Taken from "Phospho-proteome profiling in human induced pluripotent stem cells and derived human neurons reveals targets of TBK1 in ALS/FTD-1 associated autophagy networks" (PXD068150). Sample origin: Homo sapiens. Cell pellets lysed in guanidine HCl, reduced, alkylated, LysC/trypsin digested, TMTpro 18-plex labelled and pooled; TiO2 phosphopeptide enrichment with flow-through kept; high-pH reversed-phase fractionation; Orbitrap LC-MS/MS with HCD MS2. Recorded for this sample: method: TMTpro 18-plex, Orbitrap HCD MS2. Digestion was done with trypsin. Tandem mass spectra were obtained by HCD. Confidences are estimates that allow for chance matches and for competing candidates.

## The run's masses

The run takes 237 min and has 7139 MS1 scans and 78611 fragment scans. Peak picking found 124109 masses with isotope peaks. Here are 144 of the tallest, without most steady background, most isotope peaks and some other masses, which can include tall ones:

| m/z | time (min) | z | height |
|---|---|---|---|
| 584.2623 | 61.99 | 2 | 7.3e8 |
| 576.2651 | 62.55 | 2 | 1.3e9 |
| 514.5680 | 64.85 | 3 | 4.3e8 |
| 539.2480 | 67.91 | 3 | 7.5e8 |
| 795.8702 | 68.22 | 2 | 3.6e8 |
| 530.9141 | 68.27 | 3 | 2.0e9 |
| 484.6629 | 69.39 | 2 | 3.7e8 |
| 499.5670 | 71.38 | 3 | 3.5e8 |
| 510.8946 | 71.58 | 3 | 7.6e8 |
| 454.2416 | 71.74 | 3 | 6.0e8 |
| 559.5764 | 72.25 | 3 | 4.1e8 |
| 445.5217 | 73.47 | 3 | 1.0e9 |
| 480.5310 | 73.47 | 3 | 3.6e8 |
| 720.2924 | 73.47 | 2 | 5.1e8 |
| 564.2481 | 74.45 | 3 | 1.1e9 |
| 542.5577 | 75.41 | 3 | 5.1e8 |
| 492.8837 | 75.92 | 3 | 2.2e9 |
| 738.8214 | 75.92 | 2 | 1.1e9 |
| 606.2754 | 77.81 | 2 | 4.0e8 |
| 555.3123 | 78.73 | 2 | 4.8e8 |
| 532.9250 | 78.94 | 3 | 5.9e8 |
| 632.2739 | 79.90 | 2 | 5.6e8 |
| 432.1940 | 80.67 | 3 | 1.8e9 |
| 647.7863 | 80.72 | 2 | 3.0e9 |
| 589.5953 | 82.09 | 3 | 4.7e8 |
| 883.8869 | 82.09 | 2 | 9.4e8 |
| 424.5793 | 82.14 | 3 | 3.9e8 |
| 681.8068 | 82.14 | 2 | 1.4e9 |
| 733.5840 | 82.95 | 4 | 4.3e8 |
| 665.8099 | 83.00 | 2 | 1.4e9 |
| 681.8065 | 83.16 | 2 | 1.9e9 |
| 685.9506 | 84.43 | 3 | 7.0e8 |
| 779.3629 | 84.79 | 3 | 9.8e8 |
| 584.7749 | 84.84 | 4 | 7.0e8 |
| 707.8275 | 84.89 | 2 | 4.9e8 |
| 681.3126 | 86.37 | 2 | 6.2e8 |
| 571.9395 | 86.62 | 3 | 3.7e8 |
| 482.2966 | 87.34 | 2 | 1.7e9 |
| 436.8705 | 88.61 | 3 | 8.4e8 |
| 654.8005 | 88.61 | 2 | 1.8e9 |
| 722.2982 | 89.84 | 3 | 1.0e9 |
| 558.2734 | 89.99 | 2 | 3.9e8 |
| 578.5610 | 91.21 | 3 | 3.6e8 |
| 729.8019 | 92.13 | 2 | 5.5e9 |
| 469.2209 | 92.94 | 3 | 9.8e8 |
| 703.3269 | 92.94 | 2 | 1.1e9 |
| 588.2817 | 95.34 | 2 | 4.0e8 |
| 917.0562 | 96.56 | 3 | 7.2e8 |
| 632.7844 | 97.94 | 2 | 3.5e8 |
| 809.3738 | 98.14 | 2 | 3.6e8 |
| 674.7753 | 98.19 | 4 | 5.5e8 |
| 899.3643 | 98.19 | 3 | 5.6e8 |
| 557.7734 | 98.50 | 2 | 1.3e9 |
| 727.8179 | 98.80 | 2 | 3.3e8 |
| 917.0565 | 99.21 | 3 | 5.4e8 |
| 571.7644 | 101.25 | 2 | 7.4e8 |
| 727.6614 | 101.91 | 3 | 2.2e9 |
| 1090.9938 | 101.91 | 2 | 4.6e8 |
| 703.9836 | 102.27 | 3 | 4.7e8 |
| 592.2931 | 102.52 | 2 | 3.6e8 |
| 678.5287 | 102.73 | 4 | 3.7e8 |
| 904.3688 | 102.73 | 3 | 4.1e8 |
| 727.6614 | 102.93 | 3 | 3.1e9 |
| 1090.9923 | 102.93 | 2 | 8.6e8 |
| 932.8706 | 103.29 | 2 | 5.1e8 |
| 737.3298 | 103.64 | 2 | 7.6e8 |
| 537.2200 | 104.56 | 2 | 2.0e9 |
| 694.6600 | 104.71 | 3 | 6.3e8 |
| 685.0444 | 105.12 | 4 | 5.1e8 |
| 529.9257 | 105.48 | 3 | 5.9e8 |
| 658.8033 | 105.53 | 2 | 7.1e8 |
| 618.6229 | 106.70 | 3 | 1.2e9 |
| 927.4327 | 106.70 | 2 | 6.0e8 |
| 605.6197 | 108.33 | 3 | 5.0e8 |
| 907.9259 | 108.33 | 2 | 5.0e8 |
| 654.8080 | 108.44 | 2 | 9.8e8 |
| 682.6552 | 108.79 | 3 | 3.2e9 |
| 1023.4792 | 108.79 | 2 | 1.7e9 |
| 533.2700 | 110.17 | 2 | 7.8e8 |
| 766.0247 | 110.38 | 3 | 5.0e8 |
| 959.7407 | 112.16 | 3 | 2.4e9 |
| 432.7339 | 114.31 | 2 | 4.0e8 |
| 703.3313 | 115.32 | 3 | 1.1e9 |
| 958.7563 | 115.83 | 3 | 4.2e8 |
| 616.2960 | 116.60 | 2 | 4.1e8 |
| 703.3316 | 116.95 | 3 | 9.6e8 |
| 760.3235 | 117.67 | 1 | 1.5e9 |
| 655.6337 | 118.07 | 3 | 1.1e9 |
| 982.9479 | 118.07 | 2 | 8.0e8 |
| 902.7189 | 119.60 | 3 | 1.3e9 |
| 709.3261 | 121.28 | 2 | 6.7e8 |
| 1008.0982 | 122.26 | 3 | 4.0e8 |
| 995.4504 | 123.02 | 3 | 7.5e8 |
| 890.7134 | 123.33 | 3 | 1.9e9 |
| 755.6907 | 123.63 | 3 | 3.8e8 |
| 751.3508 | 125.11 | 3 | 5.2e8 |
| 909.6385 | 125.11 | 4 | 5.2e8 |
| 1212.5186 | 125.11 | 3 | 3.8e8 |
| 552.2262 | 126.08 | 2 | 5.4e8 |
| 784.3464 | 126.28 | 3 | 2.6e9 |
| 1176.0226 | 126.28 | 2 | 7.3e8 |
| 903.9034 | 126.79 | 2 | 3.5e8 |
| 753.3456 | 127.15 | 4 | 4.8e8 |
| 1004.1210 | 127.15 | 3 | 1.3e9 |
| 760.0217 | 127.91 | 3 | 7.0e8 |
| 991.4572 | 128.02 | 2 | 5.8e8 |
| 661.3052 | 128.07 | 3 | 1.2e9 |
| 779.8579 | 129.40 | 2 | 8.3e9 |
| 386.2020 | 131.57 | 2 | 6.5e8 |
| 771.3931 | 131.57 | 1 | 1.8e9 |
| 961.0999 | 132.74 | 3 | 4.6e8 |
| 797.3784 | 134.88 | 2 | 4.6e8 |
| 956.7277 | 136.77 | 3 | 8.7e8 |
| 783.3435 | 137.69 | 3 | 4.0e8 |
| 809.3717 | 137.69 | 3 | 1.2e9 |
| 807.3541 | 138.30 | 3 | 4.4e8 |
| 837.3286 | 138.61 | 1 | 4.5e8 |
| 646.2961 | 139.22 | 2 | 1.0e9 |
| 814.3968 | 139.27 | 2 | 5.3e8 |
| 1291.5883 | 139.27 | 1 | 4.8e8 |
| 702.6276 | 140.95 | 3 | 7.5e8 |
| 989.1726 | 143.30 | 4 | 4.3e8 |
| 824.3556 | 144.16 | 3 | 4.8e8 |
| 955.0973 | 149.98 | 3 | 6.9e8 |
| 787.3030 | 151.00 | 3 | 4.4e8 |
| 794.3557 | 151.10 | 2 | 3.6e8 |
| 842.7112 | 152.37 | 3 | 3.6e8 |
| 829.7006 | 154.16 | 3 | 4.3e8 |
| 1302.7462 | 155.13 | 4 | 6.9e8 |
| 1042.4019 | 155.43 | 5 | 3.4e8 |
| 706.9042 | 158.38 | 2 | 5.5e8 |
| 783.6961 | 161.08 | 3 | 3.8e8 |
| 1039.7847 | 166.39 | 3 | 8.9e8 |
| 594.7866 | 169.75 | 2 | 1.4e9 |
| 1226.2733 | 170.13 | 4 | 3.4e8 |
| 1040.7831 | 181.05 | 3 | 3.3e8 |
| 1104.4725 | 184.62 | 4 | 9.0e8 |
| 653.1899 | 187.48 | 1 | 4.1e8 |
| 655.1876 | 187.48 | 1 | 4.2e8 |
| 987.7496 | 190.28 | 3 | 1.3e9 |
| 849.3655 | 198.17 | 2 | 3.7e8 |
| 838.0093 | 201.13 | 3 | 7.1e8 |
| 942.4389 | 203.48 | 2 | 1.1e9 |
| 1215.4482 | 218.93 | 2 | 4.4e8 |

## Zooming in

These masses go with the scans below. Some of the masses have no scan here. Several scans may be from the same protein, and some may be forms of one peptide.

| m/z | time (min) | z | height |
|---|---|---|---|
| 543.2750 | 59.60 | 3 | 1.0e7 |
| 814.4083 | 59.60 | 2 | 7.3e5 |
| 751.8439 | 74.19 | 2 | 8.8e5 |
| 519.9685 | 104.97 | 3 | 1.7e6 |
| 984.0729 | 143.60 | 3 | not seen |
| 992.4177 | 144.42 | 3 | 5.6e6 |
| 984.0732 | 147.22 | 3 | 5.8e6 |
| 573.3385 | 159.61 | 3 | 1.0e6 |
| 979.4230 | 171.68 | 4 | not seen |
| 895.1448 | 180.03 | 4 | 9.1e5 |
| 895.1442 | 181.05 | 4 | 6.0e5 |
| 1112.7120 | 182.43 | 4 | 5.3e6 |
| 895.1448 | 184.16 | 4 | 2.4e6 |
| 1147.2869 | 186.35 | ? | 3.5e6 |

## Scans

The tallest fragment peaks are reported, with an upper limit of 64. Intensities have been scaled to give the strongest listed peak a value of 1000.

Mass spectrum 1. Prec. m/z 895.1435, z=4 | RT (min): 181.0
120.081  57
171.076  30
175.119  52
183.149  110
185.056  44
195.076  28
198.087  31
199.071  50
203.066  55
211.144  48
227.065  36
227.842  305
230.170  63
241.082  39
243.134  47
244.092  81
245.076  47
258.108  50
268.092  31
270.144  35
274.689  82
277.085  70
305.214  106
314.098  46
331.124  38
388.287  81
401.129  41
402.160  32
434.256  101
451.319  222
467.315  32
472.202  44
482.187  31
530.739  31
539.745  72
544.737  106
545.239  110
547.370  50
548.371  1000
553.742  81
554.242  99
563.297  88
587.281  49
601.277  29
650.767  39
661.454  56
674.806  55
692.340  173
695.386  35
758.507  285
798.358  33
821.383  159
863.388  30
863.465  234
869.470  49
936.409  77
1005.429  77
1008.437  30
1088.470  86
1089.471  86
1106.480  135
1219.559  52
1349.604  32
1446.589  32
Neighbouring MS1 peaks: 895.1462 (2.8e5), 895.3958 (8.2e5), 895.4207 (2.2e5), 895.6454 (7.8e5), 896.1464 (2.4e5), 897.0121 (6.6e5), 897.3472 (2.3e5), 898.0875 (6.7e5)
Peak assignments: PL-CO internal 183.15 | SD-H2O internal 185.06 | SD internal 203.07 | PL internal 211.14 | ED-H2O internal 227.07 | IE internal 243.13 | DQ internal 244.09 | ED internal 245.08 | y2²⁺ 274.69 | EM(ox) internal 277.09 | whole tag 305.21 | b1 434.26 | y1 451.32 | y2 548.37 | b2 563.30 | y3 661.45 | b3 692.34 | y4 758.51 | b4 821.38 | b5 936.41 | b6-H3PO4 1005.43 | b7-H3PO4 1106.48 | b8-H3PO4 1219.56 | b9 1446.59
Call: (tmtpro)-EEEEDS(ph)TIEAS(ph)DQVSDDTVEM(ox)PLPK(tmtpro)
Conf.: 35%
Also possible: (tmtpro)-EEEEDS(ph)TIEASDQVS(ph)DDTVEM(ox)PLPK(tmtpro) - 30%; (tmtpro)-EEEEDS(ph)TIEASDQVSDDT(ph)VEM(ox)PLPK(tmtpro) - 20%; (tmtpro)-EEEEDST(ph)IEAS(ph)DQVSDDTVEM(ox)PLPK(tmtpro) - 5%
The doubt is over which residue is modified.

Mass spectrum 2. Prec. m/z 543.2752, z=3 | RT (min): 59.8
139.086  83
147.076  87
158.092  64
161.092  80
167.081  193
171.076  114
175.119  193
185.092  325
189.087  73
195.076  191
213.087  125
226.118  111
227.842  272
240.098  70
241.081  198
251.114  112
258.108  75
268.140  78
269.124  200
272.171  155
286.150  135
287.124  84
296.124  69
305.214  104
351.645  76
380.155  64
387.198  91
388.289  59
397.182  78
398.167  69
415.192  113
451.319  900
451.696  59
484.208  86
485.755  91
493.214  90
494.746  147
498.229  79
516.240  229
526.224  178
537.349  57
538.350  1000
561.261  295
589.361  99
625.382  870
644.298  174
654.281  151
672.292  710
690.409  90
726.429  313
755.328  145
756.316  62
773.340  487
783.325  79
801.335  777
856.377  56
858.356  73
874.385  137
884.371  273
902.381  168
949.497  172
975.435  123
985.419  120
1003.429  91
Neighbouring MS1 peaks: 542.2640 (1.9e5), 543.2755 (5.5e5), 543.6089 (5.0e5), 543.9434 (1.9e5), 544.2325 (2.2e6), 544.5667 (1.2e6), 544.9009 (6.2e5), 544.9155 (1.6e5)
Peak assignments: TS-CO internal 161.09 | TS-H2O internal 171.08 | TS internal 189.09 | EQ-H2O internal 240.10 | EQ internal 258.11 | b2-H2O 268.14 | b2-NH3 269.12 | b2 286.15 | whole tag 305.21 | a3 387.20 | b3-H2O 397.18 | b3-NH3 398.17 | b3 415.19 | y1 451.32 | b7²⁺ 451.70 | b8-H2O²⁺ 493.21 | b4-H2O 526.22 | y2 538.35 | y3 625.38 | a5 644.30 | b5-H2O 654.28 | b5 672.29 | y4 726.43 | a6 773.34 | b6-H2O 783.33 | b6 801.34 | a7 874.39 | b7-H2O 884.37 | b7 902.38 | a8 975.44 | b8-H2O 985.42 | b8 1003.43
Call: EREEQETTSSK(tmtpro)
Conf.: 99%

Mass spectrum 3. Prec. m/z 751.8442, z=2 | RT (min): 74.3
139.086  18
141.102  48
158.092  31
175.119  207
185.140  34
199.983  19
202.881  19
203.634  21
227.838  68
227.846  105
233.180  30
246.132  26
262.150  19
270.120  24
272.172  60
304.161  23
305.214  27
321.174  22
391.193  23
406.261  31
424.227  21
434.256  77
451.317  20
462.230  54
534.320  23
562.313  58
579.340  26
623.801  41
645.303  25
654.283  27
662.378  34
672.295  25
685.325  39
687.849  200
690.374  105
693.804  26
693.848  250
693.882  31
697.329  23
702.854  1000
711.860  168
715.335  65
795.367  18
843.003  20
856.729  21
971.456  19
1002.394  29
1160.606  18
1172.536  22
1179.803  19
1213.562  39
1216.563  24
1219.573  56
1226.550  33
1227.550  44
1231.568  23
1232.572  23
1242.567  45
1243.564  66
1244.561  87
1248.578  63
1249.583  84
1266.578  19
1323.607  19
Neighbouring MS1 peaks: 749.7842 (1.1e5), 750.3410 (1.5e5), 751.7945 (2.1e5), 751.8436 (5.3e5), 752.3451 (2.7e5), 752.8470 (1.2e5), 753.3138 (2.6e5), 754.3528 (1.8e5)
Peak assignments: y1-NH3 158.09 | y1 175.12 | y2 304.16 | whole tag 305.21 | y3 391.19 | a1 406.26 | b1 434.26 | y4 462.23 | a2 534.32 | b2 562.31 | a3 662.38 | b3 690.37 | prec-H3PO4²⁺ 702.85 | y7-H3PO4 715.34 | y9-H3PO4 971.46
Call: (tmtpro)-EQQPSS(ph)ASER
Conf.: 50%
Also possible: (tmtpro)-EQQPS(ph)SASER - 45%
The doubt is over which residue is modified.

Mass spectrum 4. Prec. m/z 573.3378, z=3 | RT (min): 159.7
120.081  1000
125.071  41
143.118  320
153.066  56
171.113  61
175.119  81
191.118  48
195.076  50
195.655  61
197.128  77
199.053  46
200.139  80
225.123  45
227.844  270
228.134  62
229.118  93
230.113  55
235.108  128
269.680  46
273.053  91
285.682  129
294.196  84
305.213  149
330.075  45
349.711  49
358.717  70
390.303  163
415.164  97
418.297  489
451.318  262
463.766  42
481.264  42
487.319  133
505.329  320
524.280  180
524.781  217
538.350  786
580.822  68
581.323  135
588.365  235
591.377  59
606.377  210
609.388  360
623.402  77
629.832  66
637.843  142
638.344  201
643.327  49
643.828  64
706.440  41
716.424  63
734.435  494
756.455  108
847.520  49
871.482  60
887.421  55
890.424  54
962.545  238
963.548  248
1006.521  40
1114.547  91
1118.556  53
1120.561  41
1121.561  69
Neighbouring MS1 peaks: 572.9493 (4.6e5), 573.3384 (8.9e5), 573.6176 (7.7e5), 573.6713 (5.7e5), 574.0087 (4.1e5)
Peak assignments: Imm-F 120.08 | LD internal 229.12 | TQ internal 230.11 | y2²⁺ 269.68 | whole tag 305.21 | a1 390.30 | b1 418.30 | y1 451.32 | b2-H2O 487.32 | b2 505.33 | y2 538.35 | b3-H2O 588.37 | y3-H2O 591.38 | b3 606.38 | y3 609.39 | a4 706.44 | b4-H2O 716.42 | b4 734.44 | y4 756.46 | b5 847.52 | y5 871.48 | b6 962.55 | b6+i 963.55
Call: (tmtpro)-ISTQLDFASK(tmtpro)
Conf.: 99%

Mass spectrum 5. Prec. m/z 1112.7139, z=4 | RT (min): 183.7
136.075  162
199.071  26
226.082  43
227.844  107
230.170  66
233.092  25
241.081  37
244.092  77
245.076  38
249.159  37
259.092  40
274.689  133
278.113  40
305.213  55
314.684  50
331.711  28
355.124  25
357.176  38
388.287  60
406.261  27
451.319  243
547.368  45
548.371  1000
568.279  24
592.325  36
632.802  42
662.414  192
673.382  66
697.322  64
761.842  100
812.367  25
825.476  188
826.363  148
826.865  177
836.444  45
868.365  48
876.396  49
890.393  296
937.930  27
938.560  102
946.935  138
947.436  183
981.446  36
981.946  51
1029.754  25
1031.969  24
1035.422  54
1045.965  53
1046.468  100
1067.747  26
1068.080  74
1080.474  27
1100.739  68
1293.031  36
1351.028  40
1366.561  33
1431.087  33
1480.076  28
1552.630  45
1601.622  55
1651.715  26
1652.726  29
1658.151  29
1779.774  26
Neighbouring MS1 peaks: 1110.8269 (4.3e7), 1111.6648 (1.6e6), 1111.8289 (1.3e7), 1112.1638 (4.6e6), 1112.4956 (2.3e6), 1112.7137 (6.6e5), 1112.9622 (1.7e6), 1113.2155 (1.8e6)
Peak assignments: nothing assigned
Call: not identified

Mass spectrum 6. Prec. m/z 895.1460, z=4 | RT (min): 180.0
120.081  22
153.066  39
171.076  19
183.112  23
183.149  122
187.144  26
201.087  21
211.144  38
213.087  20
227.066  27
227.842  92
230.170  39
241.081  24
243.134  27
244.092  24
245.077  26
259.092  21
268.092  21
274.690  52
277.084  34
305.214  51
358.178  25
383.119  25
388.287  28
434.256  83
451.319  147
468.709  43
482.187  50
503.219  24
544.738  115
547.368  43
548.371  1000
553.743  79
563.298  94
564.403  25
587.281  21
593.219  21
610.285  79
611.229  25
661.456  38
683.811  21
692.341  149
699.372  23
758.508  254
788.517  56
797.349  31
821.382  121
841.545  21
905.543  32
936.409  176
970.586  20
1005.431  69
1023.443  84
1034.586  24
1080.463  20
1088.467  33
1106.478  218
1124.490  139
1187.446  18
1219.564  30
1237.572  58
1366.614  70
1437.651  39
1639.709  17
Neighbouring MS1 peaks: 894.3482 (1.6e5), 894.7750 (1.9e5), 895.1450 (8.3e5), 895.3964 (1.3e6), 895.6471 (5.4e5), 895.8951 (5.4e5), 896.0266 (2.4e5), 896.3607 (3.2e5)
Peak assignments: PL-CO internal 183.15 | EA internal 201.09 | PL internal 211.14 | ED-H2O internal 227.07 | EE-H2O internal 241.08 | IE internal 243.13 | DQ internal 244.09 | ED internal 245.08 | EE internal 259.09 | y2²⁺ 274.69 | EM(ox) internal 277.08 | whole tag 305.21 | M(ox)PL internal 358.18 | b1 434.26 | y1 451.32 | y2 548.37 | b2 563.30 | y3 661.46 | b3 692.34 | y4 758.51 | b4 821.38 | y5-CH4SO 841.55 | y5 905.54 | b5 936.41 | y6-CH4SO 970.59 | b6-H2O 1005.43 | b6 1023.44 | y6 1034.59 | y16²⁺ 1106.48 | b7 1124.49 | b8-H2O 1219.56 | b8 1237.57 | b9 1366.61 | b10 1437.65 | b12 1639.71
Call: (tmtpro)-EEEEDSTIEASDQVS(ph)DDT(ph)VEM(ox)PLPK(tmtpro)
Conf.: 70%
Also possible: (tmtpro)-EEEEDSTIEAS(ph)DQVS(ph)DDTVEM(ox)PLPK(tmtpro) - 20%; (tmtpro)-EEEEDSTIEAS(ph)DQVSDDT(ph)VEM(ox)PLPK(tmtpro) - 10%
The doubt is over which residue is modified.

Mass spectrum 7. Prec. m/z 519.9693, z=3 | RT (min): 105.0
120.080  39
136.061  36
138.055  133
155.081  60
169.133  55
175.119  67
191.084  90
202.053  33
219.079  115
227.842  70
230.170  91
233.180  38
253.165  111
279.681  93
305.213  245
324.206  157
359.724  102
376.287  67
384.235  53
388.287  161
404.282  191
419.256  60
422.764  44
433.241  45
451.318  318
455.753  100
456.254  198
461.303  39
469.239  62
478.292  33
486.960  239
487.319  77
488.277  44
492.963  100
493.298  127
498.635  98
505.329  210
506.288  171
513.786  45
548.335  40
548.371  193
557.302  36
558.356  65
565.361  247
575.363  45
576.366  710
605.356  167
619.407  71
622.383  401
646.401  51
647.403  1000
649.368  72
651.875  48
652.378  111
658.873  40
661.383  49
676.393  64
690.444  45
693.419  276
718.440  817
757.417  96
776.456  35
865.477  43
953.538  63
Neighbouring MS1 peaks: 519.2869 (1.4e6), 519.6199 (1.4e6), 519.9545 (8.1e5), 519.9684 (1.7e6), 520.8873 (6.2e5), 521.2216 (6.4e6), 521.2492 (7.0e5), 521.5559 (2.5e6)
Peak assignments: AM(ox)-CO internal 191.08 | AM(ox) internal 219.08 | whole tag 305.21 | a1 376.29 | b1 404.28 | y1 451.32 | y6²⁺ 456.25 | b2-H2O 487.32 | prec-CH4SO³⁺ 498.64 | b2 505.33 | y2-NH3 548.34 | a3 548.37 | b3-H2O 558.36 | y2 565.36 | b3 576.37 | y3-NH3 605.36 | a4 619.41 | y3 622.38 | b4 647.40 | y4-NH3 676.39 | a5 690.44 | y4 693.42 | b5 718.44 | y5-CH4SO 776.46 | b6 865.48
Call: (tmtpro)-VTAAAM(ox)AGNK(tmtpro)
Conf.: 99%

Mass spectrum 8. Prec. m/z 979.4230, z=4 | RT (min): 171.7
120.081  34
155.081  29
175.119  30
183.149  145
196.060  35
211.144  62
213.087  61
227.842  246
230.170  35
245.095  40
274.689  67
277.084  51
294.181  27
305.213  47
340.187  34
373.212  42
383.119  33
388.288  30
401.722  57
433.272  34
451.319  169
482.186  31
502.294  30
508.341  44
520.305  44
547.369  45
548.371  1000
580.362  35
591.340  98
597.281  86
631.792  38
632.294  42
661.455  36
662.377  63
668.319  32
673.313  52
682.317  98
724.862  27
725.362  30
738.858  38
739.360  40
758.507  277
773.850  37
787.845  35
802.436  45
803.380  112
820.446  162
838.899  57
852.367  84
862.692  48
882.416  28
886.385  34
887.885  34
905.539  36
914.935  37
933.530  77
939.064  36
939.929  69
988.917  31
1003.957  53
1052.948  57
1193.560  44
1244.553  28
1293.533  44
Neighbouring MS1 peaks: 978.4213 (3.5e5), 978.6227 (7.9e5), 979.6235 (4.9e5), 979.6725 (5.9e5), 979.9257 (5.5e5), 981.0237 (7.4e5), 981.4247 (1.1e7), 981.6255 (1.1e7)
Peak assignments: PL-CO internal 183.15 | PL internal 211.14 | M(ox)P internal 245.10 | y2²⁺ 274.69 | EM(ox) internal 277.08 | whole tag 305.21 | b4-H2O²⁺ 401.72 | y1 451.32 | y2 548.37 | b7²⁺ 597.28 | b8-H3PO4²⁺ 631.79 | b8-H3PO4²⁺+i 632.29 | y3 661.46 | b9-H3PO4²⁺ 682.32 | b10-H3PO4²⁺ 738.86 | b10-H3PO4²⁺+i 739.36 | y4 758.51 | b10²⁺ 787.85 | b4-H2O 802.44 | b11-H3PO4²⁺ 803.38 | b4 820.45 | b12-H3PO4²⁺ 838.90 | b11²⁺ 852.37 | b13-H3PO4²⁺ 882.42 | b12²⁺ 887.89 | y5 905.54 | b14-H3PO4²⁺ 939.93 | b14²⁺ 988.92 | b15-H3PO4²⁺ 1003.96 | b15²⁺ 1052.95 | b7 1193.56
Call: (tmtpro)-TREEEEDS(ph)TIEASDQVS(ph)DDT(ph)VEM(ox)PLPK(tmtpro)
Conf.: 90%
Also possible: (tmtpro)-TREEEEDST(ph)IEASDQVS(ph)DDT(ph)VEM(ox)PLPK(tmtpro) - 5%
The doubt is over which residue is modified.

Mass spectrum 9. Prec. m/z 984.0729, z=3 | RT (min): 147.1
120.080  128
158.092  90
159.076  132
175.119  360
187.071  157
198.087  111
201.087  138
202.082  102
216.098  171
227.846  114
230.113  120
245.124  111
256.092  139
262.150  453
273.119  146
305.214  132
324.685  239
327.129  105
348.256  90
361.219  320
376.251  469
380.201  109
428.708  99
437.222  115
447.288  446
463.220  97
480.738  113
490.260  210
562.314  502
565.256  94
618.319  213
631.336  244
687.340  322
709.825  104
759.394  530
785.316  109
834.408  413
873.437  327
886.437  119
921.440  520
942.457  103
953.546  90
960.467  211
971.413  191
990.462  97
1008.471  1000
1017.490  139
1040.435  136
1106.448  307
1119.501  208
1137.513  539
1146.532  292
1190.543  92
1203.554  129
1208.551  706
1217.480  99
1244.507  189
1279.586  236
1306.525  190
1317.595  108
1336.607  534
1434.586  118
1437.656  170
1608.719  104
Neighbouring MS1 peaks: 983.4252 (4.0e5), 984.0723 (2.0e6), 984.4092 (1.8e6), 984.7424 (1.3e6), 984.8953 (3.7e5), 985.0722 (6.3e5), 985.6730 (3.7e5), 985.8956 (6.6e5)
Peak assignments: Imm-F 120.08 | y1-NH3 158.09 | TG internal 159.08 | y1 175.12 | AD internal 187.07 | NT-H2O internal 198.09 | AE internal 201.09 | NS internal 202.08 | NT internal 216.10 | TGA internal 230.11 | y2-NH3 245.12 | y2 262.15 | GNT internal 273.12 | whole tag 305.21 | a1 348.26 | y3 361.22 | b1 376.25 | b2 447.29 | y4 490.26 | b3 562.31 | y5 618.32 | b4-H3PO4 631.34 | y6-H3PO4 687.34 | b5-H3PO4 759.39 | y6 785.32 | y7-H3PO4 834.41 | b6-H3PO4 873.44 | y8-H3PO4 921.44 | b7-H3PO4 960.47 | b6 971.41 | y9-H3PO4 1008.47 | b8-H3PO4 1017.49 | b7-H2O 1040.44 | y9 1106.45 | y10-H3PO4 1137.51 | b9-H3PO4 1146.53 | b10-H3PO4 1203.55 | y11-H3PO4 1208.55 | y10-H2O 1217.48 | b9 1244.51 | y12-H3PO4 1279.59 | y11 1306.53 | b11-H3PO4 1317.60 | y13-H3PO4 1336.61 | y13 1434.59 | y14-H3PO4 1437.66 | y16-H3PO4 1608.72
Call: (tmtpro)-AADS(ph)QNSGEGNTGAAESSFS(ph)QEVSR
Conf.: 99%

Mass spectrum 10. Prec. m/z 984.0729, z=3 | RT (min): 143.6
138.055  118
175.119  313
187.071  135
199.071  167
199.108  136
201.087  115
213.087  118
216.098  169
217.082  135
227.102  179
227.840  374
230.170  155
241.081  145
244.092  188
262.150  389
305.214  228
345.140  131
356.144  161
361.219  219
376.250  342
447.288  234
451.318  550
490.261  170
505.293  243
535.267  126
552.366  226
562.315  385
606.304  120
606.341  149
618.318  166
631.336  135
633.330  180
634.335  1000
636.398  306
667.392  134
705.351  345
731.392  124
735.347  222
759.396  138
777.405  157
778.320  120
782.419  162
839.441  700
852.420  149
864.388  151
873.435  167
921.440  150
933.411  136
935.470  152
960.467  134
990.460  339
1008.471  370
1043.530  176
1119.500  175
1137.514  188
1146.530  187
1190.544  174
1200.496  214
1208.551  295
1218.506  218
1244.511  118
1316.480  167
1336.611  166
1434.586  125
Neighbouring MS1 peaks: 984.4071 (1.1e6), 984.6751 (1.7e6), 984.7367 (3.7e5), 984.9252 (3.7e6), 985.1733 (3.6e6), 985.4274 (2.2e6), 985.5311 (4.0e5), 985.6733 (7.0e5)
The same precursor as scan 9, but 4 min earlier. A modification may sit on another residue here, which would move the fragments between the two sites. Recurring here: scan 9's b3, b9, y1, y2, y3, y4, y5 and y13.
Peak assignments: y1 175.12 | GEG internal 244.09 | y2 262.15 | whole tag 305.21 | SQE internal 345.14 | y3 361.22 | b1 376.25 | b2 447.29 | y4 490.26 | b3 562.32 | y5 618.32 | b4-H2O 631.34 | y6 705.35 | b5-H2O 759.40 | b5 777.41 | y7 852.42 | b6-H2O 873.44 | y8-H3PO4 921.44 | b7-H3PO4 960.47 | y9-H3PO4 1008.47 | y10-H3PO4 1137.51 | b9-H3PO4 1146.53 | y11-H3PO4 1208.55 | b9 1244.51 | y13-H3PO4 1336.61 | y13 1434.59
Call: (tmtpro)-AADSQNS(ph)GEGNTGAAESS(ph)FSQEVSR
Conf.: 55%
Also possible: (tmtpro)-AADS(ph)QNSGEGNTGAAESS(ph)FSQEVSR - 40%
The doubt is over which residue is modified.

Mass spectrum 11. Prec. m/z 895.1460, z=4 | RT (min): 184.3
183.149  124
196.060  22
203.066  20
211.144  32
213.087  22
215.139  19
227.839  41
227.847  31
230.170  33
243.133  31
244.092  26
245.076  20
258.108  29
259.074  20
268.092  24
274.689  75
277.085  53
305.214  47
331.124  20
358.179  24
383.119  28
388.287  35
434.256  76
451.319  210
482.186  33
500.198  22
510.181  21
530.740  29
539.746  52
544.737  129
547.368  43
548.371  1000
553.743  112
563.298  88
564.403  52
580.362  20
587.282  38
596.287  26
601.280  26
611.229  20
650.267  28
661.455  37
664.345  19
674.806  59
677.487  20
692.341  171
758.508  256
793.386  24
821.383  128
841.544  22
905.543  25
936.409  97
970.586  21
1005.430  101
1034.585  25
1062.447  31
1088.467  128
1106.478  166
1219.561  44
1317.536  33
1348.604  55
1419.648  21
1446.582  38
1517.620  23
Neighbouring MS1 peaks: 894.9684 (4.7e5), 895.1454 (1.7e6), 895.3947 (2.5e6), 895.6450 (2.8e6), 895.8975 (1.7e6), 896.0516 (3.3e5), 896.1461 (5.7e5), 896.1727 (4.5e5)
Peak assignments: PL-CO internal 183.15 | SD internal 203.07 | PL internal 211.14 | TI internal 215.14 | IE internal 243.13 | DQ internal 244.09 | ED internal 245.08 | EM(ox)-H2O internal 259.07 | y2²⁺ 274.69 | EM(ox) internal 277.09 | whole tag 305.21 | M(ox)PL internal 358.18 | b1 434.26 | y1 451.32 | y2 548.37 | b2 563.30 | y3 661.46 | a3 664.35 | b3 692.34 | y4 758.51 | a4 793.39 | b4 821.38 | y5-CH4SO 841.54 | y5 905.54 | b5 936.41 | y6-CH4SO 970.59 | b6-H3PO4 1005.43 | y6 1034.59 | b7-H3PO4 1106.48 | b8-H3PO4 1219.56 | b8 1317.54 | b9-H3PO4 1348.60 | b10-H3PO4 1419.65 | b9 1446.58 | b10 1517.62
Call: (tmtpro)-EEEEDS(ph)TIEAS(ph)DQVSDDTVEM(ox)PLPK(tmtpro)
Conf.: 40%
Also possible: (tmtpro)-EEEEDS(ph)TIEASDQVS(ph)DDTVEM(ox)PLPK(tmtpro) - 30%; (tmtpro)-EEEEDS(ph)TIEASDQVSDDT(ph)VEM(ox)PLPK(tmtpro) - 15%; (tmtpro)-EEEEDST(ph)IEAS(ph)DQVSDDTVEM(ox)PLPK(tmtpro) - 5%
The doubt is over which residue is modified.

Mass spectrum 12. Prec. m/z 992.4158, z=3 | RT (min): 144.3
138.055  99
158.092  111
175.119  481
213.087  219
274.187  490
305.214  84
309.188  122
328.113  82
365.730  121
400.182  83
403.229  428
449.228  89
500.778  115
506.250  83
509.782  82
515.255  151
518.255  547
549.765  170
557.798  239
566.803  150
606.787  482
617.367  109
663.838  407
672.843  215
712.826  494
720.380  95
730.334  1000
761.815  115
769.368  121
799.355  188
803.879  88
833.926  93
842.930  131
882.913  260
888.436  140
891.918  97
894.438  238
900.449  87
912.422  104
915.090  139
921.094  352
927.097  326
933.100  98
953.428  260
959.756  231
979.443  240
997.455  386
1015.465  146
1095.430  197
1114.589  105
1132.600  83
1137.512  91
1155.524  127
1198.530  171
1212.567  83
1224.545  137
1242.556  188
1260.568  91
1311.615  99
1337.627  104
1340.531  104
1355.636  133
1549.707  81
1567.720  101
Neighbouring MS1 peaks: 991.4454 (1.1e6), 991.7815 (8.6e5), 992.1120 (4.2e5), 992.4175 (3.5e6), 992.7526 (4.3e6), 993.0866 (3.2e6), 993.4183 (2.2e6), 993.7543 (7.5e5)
Peak assignments: nothing assigned
Call: none found

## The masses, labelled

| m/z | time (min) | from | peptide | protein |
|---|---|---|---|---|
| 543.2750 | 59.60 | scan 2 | EREEQETTSSK(tmtpro) | TPR |
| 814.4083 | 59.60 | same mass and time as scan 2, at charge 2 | EREEQETTSSK(tmtpro) | TPR |
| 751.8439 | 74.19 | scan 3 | (tmtpro)-EQQPSS(ph)ASER (site uncertain) | TPR |
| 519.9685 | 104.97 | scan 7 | (tmtpro)-VTAAAM(ox)AGNK(tmtpro) | TPR |
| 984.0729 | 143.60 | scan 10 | (tmtpro)-AADSQNS(ph)GEGNTGAAESS(ph)FSQEVSR (site uncertain) | TPR |
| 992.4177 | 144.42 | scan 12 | unknown | - |
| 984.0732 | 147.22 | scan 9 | (tmtpro)-AADS(ph)QNSGEGNTGAAESSFS(ph)QEVSR | TPR |
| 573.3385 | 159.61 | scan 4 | (tmtpro)-ISTQLDFASK(tmtpro) | TPR |
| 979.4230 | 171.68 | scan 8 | (tmtpro)-TREEEEDS(ph)TIEASDQVS(ph)DDT(ph)VEM(ox)PLPK(tmtpro) (site uncertain) | TPR |
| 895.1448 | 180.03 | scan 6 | (tmtpro)-EEEEDSTIEASDQVS(ph)DDT(ph)VEM(ox)PLPK(tmtpro) (site uncertain) | TPR |
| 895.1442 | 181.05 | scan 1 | (tmtpro)-EEEEDS(ph)TIEAS(ph)DQVSDDTVEM(ox)PLPK(tmtpro) (site uncertain) | TPR |
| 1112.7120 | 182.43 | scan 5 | unknown | - |
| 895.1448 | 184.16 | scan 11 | (tmtpro)-EEEEDS(ph)TIEAS(ph)DQVSDDTVEM(ox)PLPK(tmtpro) (site uncertain) | TPR |
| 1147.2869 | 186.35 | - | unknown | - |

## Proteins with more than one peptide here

- Scans 1, 2, 3, 4, 6, 7, 8, 9, 10 and 11: 7 peptides of Nucleoprotein TPR (TPR, P12270). These scans cover residues 565-575, 714-723, 1681-1690, 1831-1857 and 2031-2065 of its 2363 residues.